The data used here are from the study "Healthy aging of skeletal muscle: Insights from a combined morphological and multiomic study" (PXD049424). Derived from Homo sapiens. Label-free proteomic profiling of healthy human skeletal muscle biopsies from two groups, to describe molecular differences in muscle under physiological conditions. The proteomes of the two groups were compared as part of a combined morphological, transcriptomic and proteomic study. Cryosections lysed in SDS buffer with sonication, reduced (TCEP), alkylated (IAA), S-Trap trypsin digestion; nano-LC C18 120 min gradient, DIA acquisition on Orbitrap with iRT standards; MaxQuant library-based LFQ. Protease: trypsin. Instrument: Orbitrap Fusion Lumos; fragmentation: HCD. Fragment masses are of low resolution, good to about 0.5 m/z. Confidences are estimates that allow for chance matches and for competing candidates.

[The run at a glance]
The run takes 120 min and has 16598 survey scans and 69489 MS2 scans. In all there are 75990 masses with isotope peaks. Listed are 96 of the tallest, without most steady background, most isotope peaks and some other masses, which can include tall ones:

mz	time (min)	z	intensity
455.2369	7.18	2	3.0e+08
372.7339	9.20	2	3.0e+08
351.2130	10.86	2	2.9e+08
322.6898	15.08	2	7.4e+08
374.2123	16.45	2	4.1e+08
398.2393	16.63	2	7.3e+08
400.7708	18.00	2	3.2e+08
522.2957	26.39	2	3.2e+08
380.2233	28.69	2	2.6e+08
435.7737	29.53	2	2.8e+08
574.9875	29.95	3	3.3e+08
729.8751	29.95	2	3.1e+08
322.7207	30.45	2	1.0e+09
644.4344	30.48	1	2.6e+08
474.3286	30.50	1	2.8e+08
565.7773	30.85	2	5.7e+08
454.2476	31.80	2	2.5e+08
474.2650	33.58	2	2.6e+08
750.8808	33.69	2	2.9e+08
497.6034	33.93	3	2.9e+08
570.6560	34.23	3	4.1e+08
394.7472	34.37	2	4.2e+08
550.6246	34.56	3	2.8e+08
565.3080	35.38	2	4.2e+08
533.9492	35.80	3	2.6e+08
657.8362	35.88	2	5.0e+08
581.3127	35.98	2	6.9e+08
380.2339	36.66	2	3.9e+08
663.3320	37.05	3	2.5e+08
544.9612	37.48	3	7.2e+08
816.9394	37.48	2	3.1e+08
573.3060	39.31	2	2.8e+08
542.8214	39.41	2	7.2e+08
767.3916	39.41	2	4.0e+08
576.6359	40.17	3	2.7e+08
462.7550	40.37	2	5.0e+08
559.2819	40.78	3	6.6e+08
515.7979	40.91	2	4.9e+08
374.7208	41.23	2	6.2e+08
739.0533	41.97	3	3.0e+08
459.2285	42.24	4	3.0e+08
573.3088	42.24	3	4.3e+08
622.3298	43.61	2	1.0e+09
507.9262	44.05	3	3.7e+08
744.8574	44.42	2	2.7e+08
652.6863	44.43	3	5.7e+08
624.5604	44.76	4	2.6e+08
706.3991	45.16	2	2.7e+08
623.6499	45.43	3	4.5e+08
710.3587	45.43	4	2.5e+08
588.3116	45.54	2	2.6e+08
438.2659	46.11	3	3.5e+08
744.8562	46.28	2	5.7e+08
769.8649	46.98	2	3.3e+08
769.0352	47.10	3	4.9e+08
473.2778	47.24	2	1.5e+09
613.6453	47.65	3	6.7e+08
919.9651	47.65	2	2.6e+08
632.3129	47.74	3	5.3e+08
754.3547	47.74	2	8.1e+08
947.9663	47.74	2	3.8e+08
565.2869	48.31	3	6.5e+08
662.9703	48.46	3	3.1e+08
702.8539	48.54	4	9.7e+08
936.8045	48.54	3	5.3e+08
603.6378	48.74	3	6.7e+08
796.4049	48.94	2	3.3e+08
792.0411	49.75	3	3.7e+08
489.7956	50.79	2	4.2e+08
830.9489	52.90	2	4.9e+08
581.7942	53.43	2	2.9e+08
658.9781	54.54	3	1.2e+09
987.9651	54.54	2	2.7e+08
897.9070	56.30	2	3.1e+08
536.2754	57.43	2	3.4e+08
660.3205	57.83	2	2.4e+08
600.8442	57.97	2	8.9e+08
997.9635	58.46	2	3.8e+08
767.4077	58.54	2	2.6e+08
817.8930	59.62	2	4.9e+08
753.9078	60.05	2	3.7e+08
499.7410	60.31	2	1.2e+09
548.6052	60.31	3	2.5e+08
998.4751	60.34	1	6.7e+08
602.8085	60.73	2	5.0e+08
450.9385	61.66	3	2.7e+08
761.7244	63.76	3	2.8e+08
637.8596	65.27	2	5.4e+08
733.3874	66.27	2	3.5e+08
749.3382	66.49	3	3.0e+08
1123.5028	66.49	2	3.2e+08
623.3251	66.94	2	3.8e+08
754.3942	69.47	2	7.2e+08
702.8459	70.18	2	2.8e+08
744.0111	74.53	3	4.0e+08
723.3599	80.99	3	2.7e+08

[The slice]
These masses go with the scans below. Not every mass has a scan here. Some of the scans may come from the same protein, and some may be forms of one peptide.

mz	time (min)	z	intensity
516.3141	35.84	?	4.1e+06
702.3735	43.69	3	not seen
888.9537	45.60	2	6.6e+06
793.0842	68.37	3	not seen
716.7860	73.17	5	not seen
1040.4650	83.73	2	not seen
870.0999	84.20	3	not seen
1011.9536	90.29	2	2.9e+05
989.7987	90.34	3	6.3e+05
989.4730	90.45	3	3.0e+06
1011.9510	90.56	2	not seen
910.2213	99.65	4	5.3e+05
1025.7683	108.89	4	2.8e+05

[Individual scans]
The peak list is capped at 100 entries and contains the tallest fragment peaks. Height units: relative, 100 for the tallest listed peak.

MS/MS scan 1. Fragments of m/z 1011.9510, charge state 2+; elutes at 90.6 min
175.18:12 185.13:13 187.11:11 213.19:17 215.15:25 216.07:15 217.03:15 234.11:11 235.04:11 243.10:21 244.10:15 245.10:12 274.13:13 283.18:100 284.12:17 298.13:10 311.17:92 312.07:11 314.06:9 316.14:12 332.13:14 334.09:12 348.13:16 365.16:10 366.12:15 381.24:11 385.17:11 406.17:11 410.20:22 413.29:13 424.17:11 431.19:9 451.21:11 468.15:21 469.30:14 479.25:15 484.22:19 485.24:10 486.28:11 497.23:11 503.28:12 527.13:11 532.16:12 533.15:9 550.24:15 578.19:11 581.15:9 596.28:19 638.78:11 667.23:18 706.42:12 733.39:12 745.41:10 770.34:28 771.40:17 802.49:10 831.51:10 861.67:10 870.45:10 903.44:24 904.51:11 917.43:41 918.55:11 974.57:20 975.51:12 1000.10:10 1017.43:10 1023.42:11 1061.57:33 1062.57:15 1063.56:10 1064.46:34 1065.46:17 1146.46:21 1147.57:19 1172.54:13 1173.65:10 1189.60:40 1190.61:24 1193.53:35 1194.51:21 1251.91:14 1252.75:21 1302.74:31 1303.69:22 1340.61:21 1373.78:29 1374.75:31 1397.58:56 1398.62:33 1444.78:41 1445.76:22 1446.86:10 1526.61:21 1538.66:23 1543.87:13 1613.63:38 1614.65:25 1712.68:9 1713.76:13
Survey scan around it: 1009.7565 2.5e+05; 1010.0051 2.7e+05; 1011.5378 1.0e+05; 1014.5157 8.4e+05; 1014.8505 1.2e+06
Identified fragments: [(234.11, "y(2) +SK"), (381.24, "y(3) +F"), (468.15, "y(4) +S"), (596.28, "y(5) +Q"), (667.23, "y(6) +A"), (770.34, "y(7) +C"), (917.43, "y(8) +F"), (1064.46, "y(9) +F"), (1193.53, "y(10) +E"), (1340.61, "y(11) +F"), (1397.58, "y(12) +G"), (1526.61, "y(13) +E"), (1613.63, "y(14) +S"), (1712.68, "y(15) +V"), (311.17, "b(2) +YF"), (410.20, "b(3) +V"), (497.23, "b(4) +S"), (451.21, "y(4)-NH3"), (479.25, "b(4)-H2O"), (1538.66, "b(13)-NH3"), (283.18, "a(2)"), (771.40, "y(7) isotope"), (918.55, "y(8) isotope"), (1065.46, "y(9) isotope"), (1194.51, "y(10) isotope"), (1398.62, "y(12) isotope"), (1614.65, "y(14) isotope")]
Match: YFVSEGFEFFCAQSFSK
Confidence in the match: 99%
Alternatives: none

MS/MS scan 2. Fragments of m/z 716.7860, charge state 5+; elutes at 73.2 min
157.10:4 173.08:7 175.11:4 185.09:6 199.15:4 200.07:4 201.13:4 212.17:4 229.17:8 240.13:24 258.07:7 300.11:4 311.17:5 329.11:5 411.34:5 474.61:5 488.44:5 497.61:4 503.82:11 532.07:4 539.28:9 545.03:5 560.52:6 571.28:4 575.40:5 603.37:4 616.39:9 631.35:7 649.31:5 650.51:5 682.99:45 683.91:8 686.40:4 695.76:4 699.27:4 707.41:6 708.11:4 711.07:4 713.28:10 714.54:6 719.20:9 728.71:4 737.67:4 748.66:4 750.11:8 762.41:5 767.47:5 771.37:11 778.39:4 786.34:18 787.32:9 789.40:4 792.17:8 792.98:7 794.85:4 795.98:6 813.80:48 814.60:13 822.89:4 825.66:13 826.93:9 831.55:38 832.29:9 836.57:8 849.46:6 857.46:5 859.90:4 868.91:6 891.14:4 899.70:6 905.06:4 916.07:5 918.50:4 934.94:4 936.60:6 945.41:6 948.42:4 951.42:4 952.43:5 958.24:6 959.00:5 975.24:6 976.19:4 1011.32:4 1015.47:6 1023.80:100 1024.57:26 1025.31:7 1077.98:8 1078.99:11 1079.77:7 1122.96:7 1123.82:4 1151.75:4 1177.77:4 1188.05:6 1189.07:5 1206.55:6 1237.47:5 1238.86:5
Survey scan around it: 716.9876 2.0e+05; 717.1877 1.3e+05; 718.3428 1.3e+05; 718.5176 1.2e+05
Identified fragments: [(175.11, "y(1) +R"), (616.39, "y(5)"), (786.34, "y(7) +AV"), (899.70, "y(8) +L"), (1151.75, "y(10) +DH"), (1023.80, "y(18)^2+"), (682.99, "y(18)^3+"), (825.66, "y(22)^3+"), (258.07, "b(3) +GSL"), (329.11, "b(4) +A"), (707.41, "b(8)"), (778.39, "b(9) +A"), (240.13, "b(3)-H2O"), (713.28, "p-H2O^5+"), (787.32, "y(7) isotope")]
Match: GSLAAVAHAQSLVEAQPN[Deamidated]VDKLVEDHLAVQSLIR
Confidence in the match: 30%
Alternatives: GSLAAVAHAQSLVEAQ[Deamidated]PNVDKLVEDHLAVQSLIR 15%; GSLAAVAHAQ[Deamidated]SLVEAQPNVDKLVEDHLAVQSLIR 10%; GSLAAVAHAQSLVEAQPNVDKLVEDHLAVQSLIR selected as M+1 10%

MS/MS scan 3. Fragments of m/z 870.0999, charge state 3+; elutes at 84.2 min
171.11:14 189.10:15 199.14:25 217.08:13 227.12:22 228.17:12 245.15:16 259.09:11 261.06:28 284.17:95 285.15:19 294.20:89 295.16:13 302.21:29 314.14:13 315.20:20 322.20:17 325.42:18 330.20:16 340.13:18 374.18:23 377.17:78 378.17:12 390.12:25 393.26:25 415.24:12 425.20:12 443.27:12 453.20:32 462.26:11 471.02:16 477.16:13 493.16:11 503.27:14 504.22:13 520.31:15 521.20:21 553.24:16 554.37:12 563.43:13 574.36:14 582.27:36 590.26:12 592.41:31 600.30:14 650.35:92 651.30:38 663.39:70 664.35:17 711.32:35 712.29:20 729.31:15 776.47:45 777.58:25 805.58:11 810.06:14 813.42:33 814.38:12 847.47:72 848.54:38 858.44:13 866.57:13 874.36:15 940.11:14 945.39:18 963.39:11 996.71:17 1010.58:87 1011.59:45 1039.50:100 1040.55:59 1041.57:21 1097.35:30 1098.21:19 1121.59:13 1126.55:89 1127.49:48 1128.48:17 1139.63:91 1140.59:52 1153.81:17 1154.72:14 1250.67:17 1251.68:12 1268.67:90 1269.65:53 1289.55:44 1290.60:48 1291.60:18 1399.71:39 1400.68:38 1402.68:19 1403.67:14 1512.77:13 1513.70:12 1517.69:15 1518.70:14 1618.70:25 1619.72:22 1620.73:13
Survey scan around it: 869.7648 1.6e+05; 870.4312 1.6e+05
Identified fragments: [(553.24, "y(5)"), (650.35, "y(6) +P"), (813.42, "y(7) +Y"), (1039.50, "y(9) +PE"), (520.31, "y(9)^2+"), (1126.55, "y(10) +S"), (1289.55, "y(11) +Y"), (1402.68, "y(12) +L"), (1517.69, "y(13) +D"), (1618.70, "y(14) +T"), (810.06, "y(14)^2+"), (866.57, "y(15)^2+ +L"), (940.11, "y(16)^2+ +F"), (996.71, "y(17)^2+ +L"), (1097.35, "y(19)^2+ +N[Deamidated]S"), (189.10, "b(2) +ST"), (302.21, "b(3) +L"), (415.24, "b(4) +I"), (294.20, "y(2)-H2O"), (171.11, "b(2)-H2O"), (284.17, "b(3)-H2O"), (600.30, "b(6)-NH3"), (776.47, "b(14)-H2O^2+"), (651.30, "y(6) isotope"), (814.38, "y(7) isotope"), (1040.55, "y(9) isotope"), (1127.49, "y(10) isotope"), (1403.67, "y(12) isotope"), (1518.70, "y(13) isotope"), (1619.72, "y(14) isotope")]
Match: STLIN[Deamidated]SLFLTDLYSPEYPGPSHR
Confidence in the match: 80%
Alternatives: STLINSLFLTDLYSPEYPGPSHR selected as M+1 5%

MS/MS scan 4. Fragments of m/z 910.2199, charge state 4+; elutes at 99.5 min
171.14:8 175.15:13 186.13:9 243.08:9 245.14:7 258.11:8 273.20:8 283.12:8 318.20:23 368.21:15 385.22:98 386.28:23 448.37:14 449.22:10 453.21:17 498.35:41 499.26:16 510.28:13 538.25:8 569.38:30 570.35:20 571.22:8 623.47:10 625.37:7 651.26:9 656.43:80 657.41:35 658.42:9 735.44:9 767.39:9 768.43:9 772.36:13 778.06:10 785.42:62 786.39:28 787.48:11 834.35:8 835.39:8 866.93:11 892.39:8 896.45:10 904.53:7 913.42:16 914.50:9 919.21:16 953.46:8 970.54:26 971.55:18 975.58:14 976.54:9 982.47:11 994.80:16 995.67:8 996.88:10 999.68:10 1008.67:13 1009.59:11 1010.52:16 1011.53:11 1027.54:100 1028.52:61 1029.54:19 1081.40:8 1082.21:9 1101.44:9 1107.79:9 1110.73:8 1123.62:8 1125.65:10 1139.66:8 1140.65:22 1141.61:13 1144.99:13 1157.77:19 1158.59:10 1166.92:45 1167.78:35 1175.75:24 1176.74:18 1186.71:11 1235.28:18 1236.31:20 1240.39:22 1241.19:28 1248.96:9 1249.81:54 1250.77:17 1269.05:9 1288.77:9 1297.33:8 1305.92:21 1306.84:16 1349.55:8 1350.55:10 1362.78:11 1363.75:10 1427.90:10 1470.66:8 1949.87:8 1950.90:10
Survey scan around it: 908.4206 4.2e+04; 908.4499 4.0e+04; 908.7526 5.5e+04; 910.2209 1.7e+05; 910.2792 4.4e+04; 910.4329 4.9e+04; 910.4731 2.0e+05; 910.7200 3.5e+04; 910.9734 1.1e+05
Identified fragments: [(175.15, "y(1) +R"), (385.22, "y(3) +PL"), (498.35, "y(4) +L"), (569.38, "y(5) +A"), (656.43, "y(6) +S"), (785.42, "y(7) +E"), (913.42, "y(8) +Q"), (970.54, "y(9) +G"), (1027.54, "y(10) +G"), (1140.65, "y(11) +I"), (171.14, "b(2) +LG"), (318.20, "b(3) +F"), (538.25, "b(5) +YG"), (651.26, "b(6) +L"), (982.47, "b(9) +DES"), (919.21, "b(16)^2+"), (1949.87, "b(17) +L"), (975.58, "b(17)^2+"), (1175.75, "b(21)^2+"), (1305.92, "b(23)^2+ +FI"), (994.80, "b(27)^3+"), (368.21, "y(3)-NH3"), (896.45, "y(8)-NH3"), (1010.52, "y(10)-NH3"), (1123.62, "y(11)-NH3"), (453.21, "a(4)"), (510.28, "a(5)"), (1362.78, "b(25)^2+ or y(25)-H2O^2+"), (386.28, "y(3) isotope"), (499.26, "y(4) isotope"), (657.41, "y(6) isotope"), (786.39, "y(7) isotope"), (914.50, "y(8) isotope"), (971.55, "y(9) isotope"), (1011.53, "y(10)-NH3 isotope"), (1028.52, "y(10) isotope"), (1141.61, "y(11) isotope"), (1950.90, "b(17) isotope")]
Match: LGFYGLDESDLDKVFHLPTTTFIGGQESALPLR selected as M+1
Confidence in the match: 80%
Alternatives: LGFYGLDESDLDKVFHLPTTTFIGGQ[Deamidated]ESALPLR 10%
A deamidated peptide is hard to tell from a heavier isotope of the unmodified one.

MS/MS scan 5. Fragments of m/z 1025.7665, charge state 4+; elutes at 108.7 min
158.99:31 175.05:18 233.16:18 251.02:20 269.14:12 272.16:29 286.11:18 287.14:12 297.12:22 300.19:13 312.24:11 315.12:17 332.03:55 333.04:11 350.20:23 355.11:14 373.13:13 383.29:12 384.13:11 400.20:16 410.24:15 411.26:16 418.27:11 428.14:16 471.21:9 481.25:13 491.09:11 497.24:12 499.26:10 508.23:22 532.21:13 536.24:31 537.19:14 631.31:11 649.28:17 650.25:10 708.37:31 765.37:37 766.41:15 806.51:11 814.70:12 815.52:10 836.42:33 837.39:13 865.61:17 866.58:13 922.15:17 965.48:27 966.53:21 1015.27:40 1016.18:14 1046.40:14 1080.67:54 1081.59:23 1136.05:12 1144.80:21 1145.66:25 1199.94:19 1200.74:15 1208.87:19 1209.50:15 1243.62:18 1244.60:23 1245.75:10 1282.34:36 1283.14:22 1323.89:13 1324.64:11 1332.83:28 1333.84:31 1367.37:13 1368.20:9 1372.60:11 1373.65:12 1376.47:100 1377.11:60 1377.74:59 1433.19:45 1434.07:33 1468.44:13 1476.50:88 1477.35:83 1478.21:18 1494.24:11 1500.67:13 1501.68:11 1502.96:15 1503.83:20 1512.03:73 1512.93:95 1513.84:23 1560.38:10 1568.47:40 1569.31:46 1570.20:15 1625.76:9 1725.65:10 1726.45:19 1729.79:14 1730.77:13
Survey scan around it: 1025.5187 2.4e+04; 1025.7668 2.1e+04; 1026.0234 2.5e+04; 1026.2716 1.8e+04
Identified fragments: [(175.05, "y(1) +R"), (312.24, "y(2) +H"), (411.26, "y(3) +V"), (708.37, "y(6) +PSI"), (765.37, "y(7) +G"), (383.29, "y(7)^2+"), (836.42, "y(8) +A"), (965.48, "y(9) +E"), (1080.67, "y(10) +D"), (1243.62, "y(11) +Y"), (1372.60, "y(12) +E"), (1500.67, "y(13) +Q"), (1145.66, "y(19)^2+"), (1209.50, "y(20)^2+ +Q"), (1333.84, "y(22)^2+ +TF"), (1377.11, "y(23)^2+ +S"), (1512.93, "y(26)^2+ +ASL"), (1569.31, "y(27)^2+ +L"), (1625.76, "y(28)^2+ +I"), (1726.45, "y(31)^2+ +GGS"), (251.02, "b(2) +YS"), (350.20, "b(3) +V"), (536.24, "b(4) +W"), (649.28, "b(5) +I"), (1568.47, "b(27)^2+"), (1503.83, "y(26)-H2O^2+"), (233.16, "b(2)-H2O"), (332.03, "b(3)-H2O"), (631.31, "b(5)-H2O"), (508.23, "a(4)"), (158.99, "imm(W)"), (537.19, "b(4) isotope"), (650.25, "b(5) isotope"), (766.41, "y(7) isotope"), (837.39, "y(8) isotope"), (1373.65, "y(12) isotope"), (1501.68, "y(13) isotope")]
Match: YSVWIGGSILASLSTFQQM[Oxidation]WISKQEYDEAGPSIVHR
Confidence in the match: 95%
Alternatives: none

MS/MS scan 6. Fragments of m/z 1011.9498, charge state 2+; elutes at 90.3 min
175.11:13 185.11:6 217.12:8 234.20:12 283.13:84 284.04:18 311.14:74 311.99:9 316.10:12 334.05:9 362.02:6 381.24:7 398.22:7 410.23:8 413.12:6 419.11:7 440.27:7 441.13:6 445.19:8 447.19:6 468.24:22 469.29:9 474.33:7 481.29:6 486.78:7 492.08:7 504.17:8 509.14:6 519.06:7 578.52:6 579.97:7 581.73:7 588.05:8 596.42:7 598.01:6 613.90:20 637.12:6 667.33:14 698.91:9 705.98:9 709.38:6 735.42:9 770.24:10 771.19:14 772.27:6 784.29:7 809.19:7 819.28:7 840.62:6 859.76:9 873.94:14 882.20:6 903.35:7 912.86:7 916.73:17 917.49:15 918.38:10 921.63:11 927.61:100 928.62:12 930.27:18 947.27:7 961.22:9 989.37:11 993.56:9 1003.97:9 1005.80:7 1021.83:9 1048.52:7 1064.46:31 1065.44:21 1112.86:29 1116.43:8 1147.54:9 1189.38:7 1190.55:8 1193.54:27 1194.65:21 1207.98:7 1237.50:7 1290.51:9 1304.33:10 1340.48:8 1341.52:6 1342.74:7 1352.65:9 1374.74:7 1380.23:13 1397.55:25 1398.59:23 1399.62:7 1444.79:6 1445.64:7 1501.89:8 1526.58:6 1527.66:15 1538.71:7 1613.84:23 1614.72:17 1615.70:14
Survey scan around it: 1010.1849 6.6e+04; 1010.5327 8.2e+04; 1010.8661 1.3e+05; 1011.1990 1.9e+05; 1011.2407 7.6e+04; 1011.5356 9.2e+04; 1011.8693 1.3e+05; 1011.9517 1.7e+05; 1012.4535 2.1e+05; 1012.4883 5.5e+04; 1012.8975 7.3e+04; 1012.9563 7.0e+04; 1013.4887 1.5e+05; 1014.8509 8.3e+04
Same precursor as scan 1 and at about the same time. The peaks in common include scan 1's y(4), y(5), y(6), y(7), y(9), y(10), y(12) and y(13).
Identified fragments: [(234.20, "y(2) +SK"), (381.24, "y(3) +F"), (468.24, "y(4) +S"), (596.42, "y(5) +Q"), (667.33, "y(6) +A"), (770.24, "y(7) +C"), (1064.46, "y(9) +FF"), (1193.54, "y(10) +E"), (1397.55, "y(12) +GF"), (1526.58, "y(13) +E"), (311.14, "b(2) +YF"), (410.23, "b(3) +V"), (217.12, "y(2)-NH3"), (1538.71, "b(13)-NH3"), (283.13, "a(2)"), (1527.66, "a(13)"), (1065.44, "y(9) isotope"), (1194.65, "y(10) isotope"), (1398.59, "y(12) isotope")]
Match: YFVSEGFEFFCAQSFSK
Confidence in the match: 99%
Alternatives: none

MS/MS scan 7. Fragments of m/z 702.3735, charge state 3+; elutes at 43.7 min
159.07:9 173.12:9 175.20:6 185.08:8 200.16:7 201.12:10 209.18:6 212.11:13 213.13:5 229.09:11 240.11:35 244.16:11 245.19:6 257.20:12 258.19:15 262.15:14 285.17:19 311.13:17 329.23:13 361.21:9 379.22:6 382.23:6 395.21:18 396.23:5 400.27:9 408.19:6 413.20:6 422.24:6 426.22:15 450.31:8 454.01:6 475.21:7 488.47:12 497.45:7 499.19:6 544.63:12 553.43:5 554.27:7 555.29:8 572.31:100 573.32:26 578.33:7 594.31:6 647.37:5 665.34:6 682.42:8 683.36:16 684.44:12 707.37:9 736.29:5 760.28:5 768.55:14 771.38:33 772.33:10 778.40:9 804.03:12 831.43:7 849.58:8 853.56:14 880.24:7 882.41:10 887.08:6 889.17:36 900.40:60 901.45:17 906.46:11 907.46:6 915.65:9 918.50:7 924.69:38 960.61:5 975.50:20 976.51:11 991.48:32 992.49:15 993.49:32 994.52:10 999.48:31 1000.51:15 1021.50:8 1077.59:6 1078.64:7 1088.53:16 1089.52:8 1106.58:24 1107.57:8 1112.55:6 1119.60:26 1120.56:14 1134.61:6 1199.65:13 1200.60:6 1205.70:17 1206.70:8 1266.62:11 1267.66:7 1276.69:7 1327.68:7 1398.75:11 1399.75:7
Identified fragments: [(262.15, "y(2) +DK"), (361.21, "y(3) +V"), (475.21, "y(4) +N"), (572.31, "y(5) +P"), (771.38, "y(7) +AQ"), (900.40, "y(8) +E"), (999.48, "y(9) +V"), (1112.55, "y(10) +L"), (1199.65, "y(11) +S"), (1327.68, "y(12) +Q"), (1398.75, "y(13) +A"), (768.55, "y(14)^2+ +H"), (804.03, "y(15)^2+ +A"), (853.56, "y(16)^2+ +V"), (889.17, "y(17)^2+ +A"), (924.69, "y(18)^2+ +A"), (258.19, "b(3) +GSL"), (329.23, "b(4) +A"), (400.27, "b(5) +A"), (499.19, "b(6) +V"), (707.37, "b(8) +AH"), (778.40, "b(9) +A"), (906.46, "b(10) +Q"), (993.49, "b(11) +S"), (497.45, "b(11)^2+"), (1106.58, "b(12) +L"), (1205.70, "b(13) +V"), (244.16, "y(2)-H2O"), (555.29, "y(5)-NH3"), (682.42, "y(6)-H2O"), (882.41, "y(8)-H2O"), (915.65, "y(18)-H2O^2+"), (240.11, "b(3)-H2O"), (311.13, "b(4)-H2O"), (382.23, "b(5)-H2O"), (975.50, "b(11)-H2O"), (488.47, "b(11)-H2O^2+"), (1088.53, "b(12)-H2O"), (594.31, "b(13)-H2O^2+"), (683.36, "y(6)-NH3 or y(20)^3+"), (573.32, "y(5) isotope"), (772.33, "y(7) isotope"), (901.45, "y(8) isotope"), (907.46, "b(10) isotope"), (976.51, "b(11)-H2O isotope"), (994.52, "b(11) isotope"), (1000.51, "y(9) isotope"), (1107.57, "b(12) isotope"), (1200.60, "y(11) isotope"), (1206.70, "b(13) isotope"), (1399.75, "y(13) isotope")]
Match: GSLAAVAHAQSLVEAQPNVDK
Confidence in the match: 99%
Alternatives: none

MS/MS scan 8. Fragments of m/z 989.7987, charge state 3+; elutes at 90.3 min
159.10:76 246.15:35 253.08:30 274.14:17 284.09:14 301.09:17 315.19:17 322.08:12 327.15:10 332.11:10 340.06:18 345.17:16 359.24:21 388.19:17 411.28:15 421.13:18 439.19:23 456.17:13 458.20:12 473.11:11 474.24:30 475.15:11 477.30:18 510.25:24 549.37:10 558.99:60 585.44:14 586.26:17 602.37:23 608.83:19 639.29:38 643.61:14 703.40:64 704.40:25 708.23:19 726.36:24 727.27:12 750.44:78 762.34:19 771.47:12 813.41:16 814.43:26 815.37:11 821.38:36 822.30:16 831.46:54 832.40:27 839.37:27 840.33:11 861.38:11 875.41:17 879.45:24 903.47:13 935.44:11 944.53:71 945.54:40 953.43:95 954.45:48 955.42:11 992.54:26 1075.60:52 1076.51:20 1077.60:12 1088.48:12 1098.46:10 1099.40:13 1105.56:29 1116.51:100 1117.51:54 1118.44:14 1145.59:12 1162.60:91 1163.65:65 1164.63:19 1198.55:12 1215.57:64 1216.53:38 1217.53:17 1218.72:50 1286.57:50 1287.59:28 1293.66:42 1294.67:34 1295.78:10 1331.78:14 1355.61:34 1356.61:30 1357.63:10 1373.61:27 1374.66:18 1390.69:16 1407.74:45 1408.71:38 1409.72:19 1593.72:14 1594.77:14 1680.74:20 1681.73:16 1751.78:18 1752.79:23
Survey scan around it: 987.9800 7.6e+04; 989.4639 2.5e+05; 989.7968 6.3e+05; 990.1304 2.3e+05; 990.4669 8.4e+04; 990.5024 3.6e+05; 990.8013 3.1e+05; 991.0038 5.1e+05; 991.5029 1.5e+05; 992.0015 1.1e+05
Identified fragments: [(246.15, "y(2) +VK"), (359.24, "y(3) +L"), (474.24, "y(4) +D"), (602.37, "y(5) +Q"), (703.40, "y(6) +T"), (831.46, "y(7) +Q"), (944.53, "y(8) +L"), (1075.60, "y(9) +M"), (1162.60, "y(10) +S"), (1293.66, "y(11) +M"), (1408.71, "y(12) +N[Deamidated]"), (1752.79, "y(15) +ASW"), (253.08, "b(2) +DH"), (340.06, "b(3) +S"), (439.19, "b(4) +V"), (510.25, "b(5) +A"), (639.29, "b(6) +E"), (726.36, "b(7) +S"), (839.37, "b(8) +L"), (953.43, "b(9) +N"), (477.30, "b(9)^2+"), (1116.51, "b(10) +Y"), (558.99, "b(10)^2+"), (1215.57, "b(11) +V"), (1286.57, "b(12) +A"), (1373.61, "b(13) +S"), (903.47, "b(16)^2+ +WN[Deamidated]M"), (813.41, "y(7)-H2O"), (814.43, "y(7)-NH3"), (1145.59, "y(10)-NH3"), (1390.69, "y(12)-H2O"), (322.08, "b(3)-H2O"), (421.13, "b(4)-H2O"), (708.23, "b(7)-H2O"), (821.38, "b(8)-H2O"), (935.44, "b(9)-H2O"), (1098.46, "b(10)-H2O"), (1198.55, "b(11)-NH3"), (1355.61, "b(13)-H2O"), (771.47, "b(14)-H2O^2+"), (1088.48, "a(10)"), (159.10, "imm(W)"), (475.15, "y(4) isotope"), (704.40, "y(6) isotope"), (727.27, "b(7) isotope"), (815.37, "y(7)-NH3 isotope"), (822.30, "b(8)-H2O isotope"), (832.40, "y(7) isotope"), (840.33, "b(8) isotope"), (945.54, "y(8) isotope"), (954.45, "b(9) isotope"), (1076.51, "y(9) isotope"), (1117.51, "b(10) isotope"), (1163.65, "y(10) isotope"), (1216.53, "b(11) isotope"), (1287.59, "b(12) isotope"), (1294.67, "y(11) isotope"), (1356.61, "b(13)-H2O isotope"), (1374.66, "b(13) isotope"), (1409.72, "y(12) isotope")]
Match: DHSVAESLNYVASWN[Deamidated]MSMLQTQDLVK
Confidence in the match: 65%
Alternatives: DHSVAESLN[Deamidated]YVASWNMSMLQTQDLVK 10%; DHSVAESLNYVASWNMSMLQTQDLVK selected as M+1 10%

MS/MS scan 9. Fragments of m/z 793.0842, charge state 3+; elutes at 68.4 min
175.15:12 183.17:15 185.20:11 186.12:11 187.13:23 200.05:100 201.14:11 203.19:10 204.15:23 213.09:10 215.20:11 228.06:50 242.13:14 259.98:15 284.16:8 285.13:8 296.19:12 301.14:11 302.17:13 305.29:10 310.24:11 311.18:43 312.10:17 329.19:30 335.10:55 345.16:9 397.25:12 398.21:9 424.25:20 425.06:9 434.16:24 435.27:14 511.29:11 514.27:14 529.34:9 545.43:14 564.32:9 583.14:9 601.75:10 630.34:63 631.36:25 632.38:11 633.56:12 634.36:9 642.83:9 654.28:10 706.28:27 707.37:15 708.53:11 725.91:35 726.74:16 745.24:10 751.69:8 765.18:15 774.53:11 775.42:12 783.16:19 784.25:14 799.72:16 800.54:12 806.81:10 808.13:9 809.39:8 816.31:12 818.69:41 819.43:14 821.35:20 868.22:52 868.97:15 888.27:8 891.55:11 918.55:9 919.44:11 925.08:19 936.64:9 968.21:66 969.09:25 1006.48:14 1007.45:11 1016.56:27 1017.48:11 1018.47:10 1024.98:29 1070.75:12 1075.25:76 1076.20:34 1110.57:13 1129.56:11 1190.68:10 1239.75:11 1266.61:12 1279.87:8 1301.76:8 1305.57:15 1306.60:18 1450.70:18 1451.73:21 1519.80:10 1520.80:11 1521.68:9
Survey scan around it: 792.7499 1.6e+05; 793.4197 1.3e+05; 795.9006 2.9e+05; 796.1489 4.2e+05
Identified fragments: [(204.15, "y(2) +GK"), (335.10, "y(3) +M"), (434.16, "y(4) +V"), (630.34, "y(6) +PV"), (745.24, "y(7) +D"), (816.31, "y(8) +A"), (1016.56, "y(10) +EA"), (1129.56, "y(11) +L"), (1266.61, "y(12) +H"), (1450.70, "y(14) +PS"), (725.91, "y(14)^2+"), (818.69, "y(16)^2+ +AN[Deamidated]"), (868.22, "y(17)^2+ +V"), (925.08, "y(18)^2+ +L"), (968.21, "y(19)^2+ +S"), (1024.98, "y(20)^2+ +L"), (1075.25, "y(21)^2+ +T"), (228.06, "b(2) +NI"), (329.19, "b(3) +T"), (529.34, "b(5) +LS"), (186.12, "y(2)-H2O"), (187.13, "y(2)-NH3"), (311.18, "b(3)-H2O"), (424.25, "b(4)-H2O"), (511.29, "b(5)-H2O"), (1006.48, "b(10)-H2O"), (200.05, "a(2)"), (301.14, "a(3)"), (631.36, "y(6) isotope"), (1007.45, "b(10)-H2O isotope"), (1017.48, "y(10) isotope")]
Match: NITLSLVAN[Deamidated]PSHLEAADPVVMGK
Confidence in the match: 90%
Alternatives: none

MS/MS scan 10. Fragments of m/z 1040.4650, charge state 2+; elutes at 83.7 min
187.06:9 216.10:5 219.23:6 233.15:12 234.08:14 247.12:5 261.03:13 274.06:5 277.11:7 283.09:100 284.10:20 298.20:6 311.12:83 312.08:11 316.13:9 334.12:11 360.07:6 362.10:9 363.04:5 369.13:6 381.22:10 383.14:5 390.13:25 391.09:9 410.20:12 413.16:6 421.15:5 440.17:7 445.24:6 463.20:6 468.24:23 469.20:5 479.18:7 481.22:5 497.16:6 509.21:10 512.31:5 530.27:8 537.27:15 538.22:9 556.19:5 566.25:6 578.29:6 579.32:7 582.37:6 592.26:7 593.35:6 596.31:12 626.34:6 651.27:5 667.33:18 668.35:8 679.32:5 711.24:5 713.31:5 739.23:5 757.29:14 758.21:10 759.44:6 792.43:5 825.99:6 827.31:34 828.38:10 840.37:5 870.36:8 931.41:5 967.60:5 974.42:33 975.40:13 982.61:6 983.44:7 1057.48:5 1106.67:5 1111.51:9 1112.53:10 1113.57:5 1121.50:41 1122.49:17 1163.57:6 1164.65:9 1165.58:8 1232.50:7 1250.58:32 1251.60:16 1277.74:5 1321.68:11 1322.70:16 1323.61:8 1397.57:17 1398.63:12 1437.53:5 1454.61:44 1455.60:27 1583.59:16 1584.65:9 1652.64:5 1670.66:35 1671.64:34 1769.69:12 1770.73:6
Compared with scan 1, this peptide measures about 57.03 Da heavier. The peaks in common include that scan's b(2), b(3), b(4), y(2), y(3), y(4), y(5) and y(6). Moved by the same mass: scan 1's y(7) to 827.31, y(8) to 974.42, y(9) to 1121.50, y(10) to 1250.58, y(11) to 1397.57.
Identified fragments: [(234.08, "y(2) +SK"), (381.22, "y(3) +F"), (468.24, "y(4) +S"), (596.31, "y(5) +Q"), (667.33, "y(6) +A"), (827.31, "y(7) +C[Carbamidomethyl]"), (974.42, "y(8) +F"), (1121.50, "y(9) +F"), (1250.58, "y(10) +E"), (1397.57, "y(11) +F"), (1454.61, "y(12) +G"), (1583.59, "y(13) +E"), (792.43, "y(13)^2+"), (1670.66, "y(14) +S"), (1769.69, "y(15) +V"), (311.12, "b(2) +YF"), (410.20, "b(3) +V"), (497.16, "b(4) +S"), (626.34, "b(5) +E"), (216.10, "y(2)-H2O"), (578.29, "y(5)-H2O"), (579.32, "y(5)-NH3"), (1232.50, "y(10)-H2O"), (1437.53, "y(12)-NH3"), (1652.64, "y(14)-H2O"), (479.18, "b(4)-H2O"), (283.09, "a(2)"), (931.41, "a(8)"), (668.35, "y(6) isotope"), (828.38, "y(7) isotope"), (975.40, "y(8) isotope"), (1122.49, "y(9) isotope"), (1251.60, "y(10) isotope"), (1398.63, "y(11) isotope"), (1455.60, "y(12) isotope"), (1584.65, "y(13) isotope"), (1671.64, "y(14) isotope"), (1770.73, "y(15) isotope")]
Match: YFVSEGFEFFC[Carbamidomethyl]AQSFSK
Confidence in the match: 99%
Alternatives: none

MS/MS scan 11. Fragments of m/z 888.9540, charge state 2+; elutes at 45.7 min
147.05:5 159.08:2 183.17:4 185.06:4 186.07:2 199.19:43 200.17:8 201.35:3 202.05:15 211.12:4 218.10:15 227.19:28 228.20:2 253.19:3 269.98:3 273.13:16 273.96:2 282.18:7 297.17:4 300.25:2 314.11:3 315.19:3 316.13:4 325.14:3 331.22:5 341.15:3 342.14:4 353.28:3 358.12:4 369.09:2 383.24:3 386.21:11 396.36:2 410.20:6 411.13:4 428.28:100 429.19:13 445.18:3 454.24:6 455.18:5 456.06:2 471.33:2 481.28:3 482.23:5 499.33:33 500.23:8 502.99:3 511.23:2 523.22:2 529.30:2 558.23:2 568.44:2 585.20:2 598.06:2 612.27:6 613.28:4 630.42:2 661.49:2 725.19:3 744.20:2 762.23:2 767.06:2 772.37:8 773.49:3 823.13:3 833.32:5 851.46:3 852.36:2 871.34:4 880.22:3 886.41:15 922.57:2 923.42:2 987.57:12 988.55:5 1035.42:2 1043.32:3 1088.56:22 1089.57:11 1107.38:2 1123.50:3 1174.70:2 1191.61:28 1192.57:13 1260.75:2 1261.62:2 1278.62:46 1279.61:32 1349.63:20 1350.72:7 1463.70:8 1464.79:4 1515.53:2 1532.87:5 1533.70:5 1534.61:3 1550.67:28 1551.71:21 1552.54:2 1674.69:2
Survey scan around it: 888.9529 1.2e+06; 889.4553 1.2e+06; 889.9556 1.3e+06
Identified fragments: nothing assigned
Match: unassigned

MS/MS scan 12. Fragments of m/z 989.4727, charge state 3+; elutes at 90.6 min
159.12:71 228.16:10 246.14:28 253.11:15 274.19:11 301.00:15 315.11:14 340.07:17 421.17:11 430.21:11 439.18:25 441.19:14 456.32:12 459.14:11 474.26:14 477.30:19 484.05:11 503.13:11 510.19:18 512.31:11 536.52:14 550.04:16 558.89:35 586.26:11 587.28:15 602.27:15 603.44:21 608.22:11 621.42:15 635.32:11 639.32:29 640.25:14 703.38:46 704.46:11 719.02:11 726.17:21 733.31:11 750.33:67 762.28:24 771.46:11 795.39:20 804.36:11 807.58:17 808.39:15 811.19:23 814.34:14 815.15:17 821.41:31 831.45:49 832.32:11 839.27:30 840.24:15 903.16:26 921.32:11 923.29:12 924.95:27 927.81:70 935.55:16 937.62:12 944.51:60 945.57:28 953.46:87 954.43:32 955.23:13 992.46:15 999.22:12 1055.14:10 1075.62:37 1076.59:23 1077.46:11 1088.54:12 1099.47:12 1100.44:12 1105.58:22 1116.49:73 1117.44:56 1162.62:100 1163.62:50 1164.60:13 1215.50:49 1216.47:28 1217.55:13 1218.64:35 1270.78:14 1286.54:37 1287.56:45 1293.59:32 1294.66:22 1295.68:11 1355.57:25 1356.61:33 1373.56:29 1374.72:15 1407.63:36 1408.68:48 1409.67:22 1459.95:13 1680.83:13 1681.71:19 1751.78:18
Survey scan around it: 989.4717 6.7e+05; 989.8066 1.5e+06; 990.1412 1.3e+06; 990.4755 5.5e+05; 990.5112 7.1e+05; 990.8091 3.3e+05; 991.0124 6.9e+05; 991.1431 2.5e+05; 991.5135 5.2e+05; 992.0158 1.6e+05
Identified fragments: [(246.14, "y(2) +VK"), (474.26, "y(4) +DL"), (602.27, "y(5) +Q"), (703.38, "y(6) +T"), (831.45, "y(7) +Q"), (944.51, "y(8) +L"), (1075.62, "y(9) +M"), (1162.62, "y(10) +S"), (1293.59, "y(11) +M"), (1407.63, "y(12) +N"), (1680.83, "y(14) +SW"), (1751.78, "y(15) +A"), (253.11, "b(2) +DH"), (340.07, "b(3) +S"), (439.18, "b(4) +V"), (510.19, "b(5) +A"), (639.32, "b(6) +E"), (726.17, "b(7) +S"), (839.27, "b(8) +L"), (953.46, "b(9) +N"), (477.30, "b(9)^2+"), (1116.49, "b(10) +Y"), (558.89, "b(10)^2+"), (1215.50, "b(11) +V"), (608.22, "b(11)^2+"), (1286.54, "b(12) +A"), (1373.56, "b(13) +S"), (903.16, "b(16)^2+ +WNM"), (228.16, "y(2)-H2O"), (456.32, "y(4)-H2O"), (421.17, "b(4)-H2O"), (821.41, "b(8)-H2O"), (1099.47, "b(10)-NH3"), (1355.57, "b(13)-H2O"), (771.46, "b(14)-H2O^2+"), (937.62, "b(17)-H2O^2+"), (159.12, "imm(W)"), (640.25, "b(6) isotope"), (704.46, "y(6) isotope"), (832.32, "y(7) isotope"), (840.24, "b(8) isotope"), (945.57, "y(8) isotope"), (954.43, "b(9) isotope"), (1076.59, "y(9) isotope"), (1117.44, "b(10) isotope"), (1163.62, "y(10) isotope"), (1216.47, "b(11) isotope"), (1294.66, "y(11) isotope"), (1374.72, "b(13) isotope")]
Match: DHSVAESLNYVASWNMSMLQTQDLVK
Confidence in the match: 99%
Alternatives: none

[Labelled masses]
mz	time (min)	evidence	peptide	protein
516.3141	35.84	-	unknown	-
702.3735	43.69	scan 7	GSLAAVAHAQSLVEAQPNVDK	OGDH
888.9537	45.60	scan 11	unknown	-
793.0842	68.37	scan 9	NITLSLVAN[Deamidated]PSHLEAADPVVMGK	OGDH
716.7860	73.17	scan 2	GSLAAVAHAQSLVEAQPN[Deamidated]VDKLVEDHLAVQSLIR (only a guess)	OGDH, if the peptide is right
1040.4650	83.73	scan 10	YFVSEGFEFFC[Carbamidomethyl]AQSFSK	GOT1
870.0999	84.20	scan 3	STLIN[Deamidated]SLFLTDLYSPEYPGPSHR (modification uncertain)	SEPTIN7
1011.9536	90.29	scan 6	YFVSEGFEFFCAQSFSK	GOT1
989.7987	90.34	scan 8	DHSVAESLNYVASWN[Deamidated]MSMLQTQDLVK (modification uncertain)	ECH1
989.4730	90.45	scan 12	DHSVAESLNYVASWNMSMLQTQDLVK	ECH1
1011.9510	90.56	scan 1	YFVSEGFEFFCAQSFSK	GOT1
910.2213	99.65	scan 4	LGFYGLDESDLDKVFHLPTTTFIGGQESALPLR selected as M+1 (uncertain)	OGDH
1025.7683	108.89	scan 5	YSVWIGGSILASLSTFQQM[Oxidation]WISKQEYDEAGPSIVHR	ACTC1 (or a close relative)

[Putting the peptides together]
- Scans 4, 7 and 9: 3 peptides of 2-oxoglutarate dehydrogenase complex component E1 (OGDH, Q02218). These scans cover residues 102-122, 172-204 and 365-387 of its 1023 residues. Scan 2 may belong here too.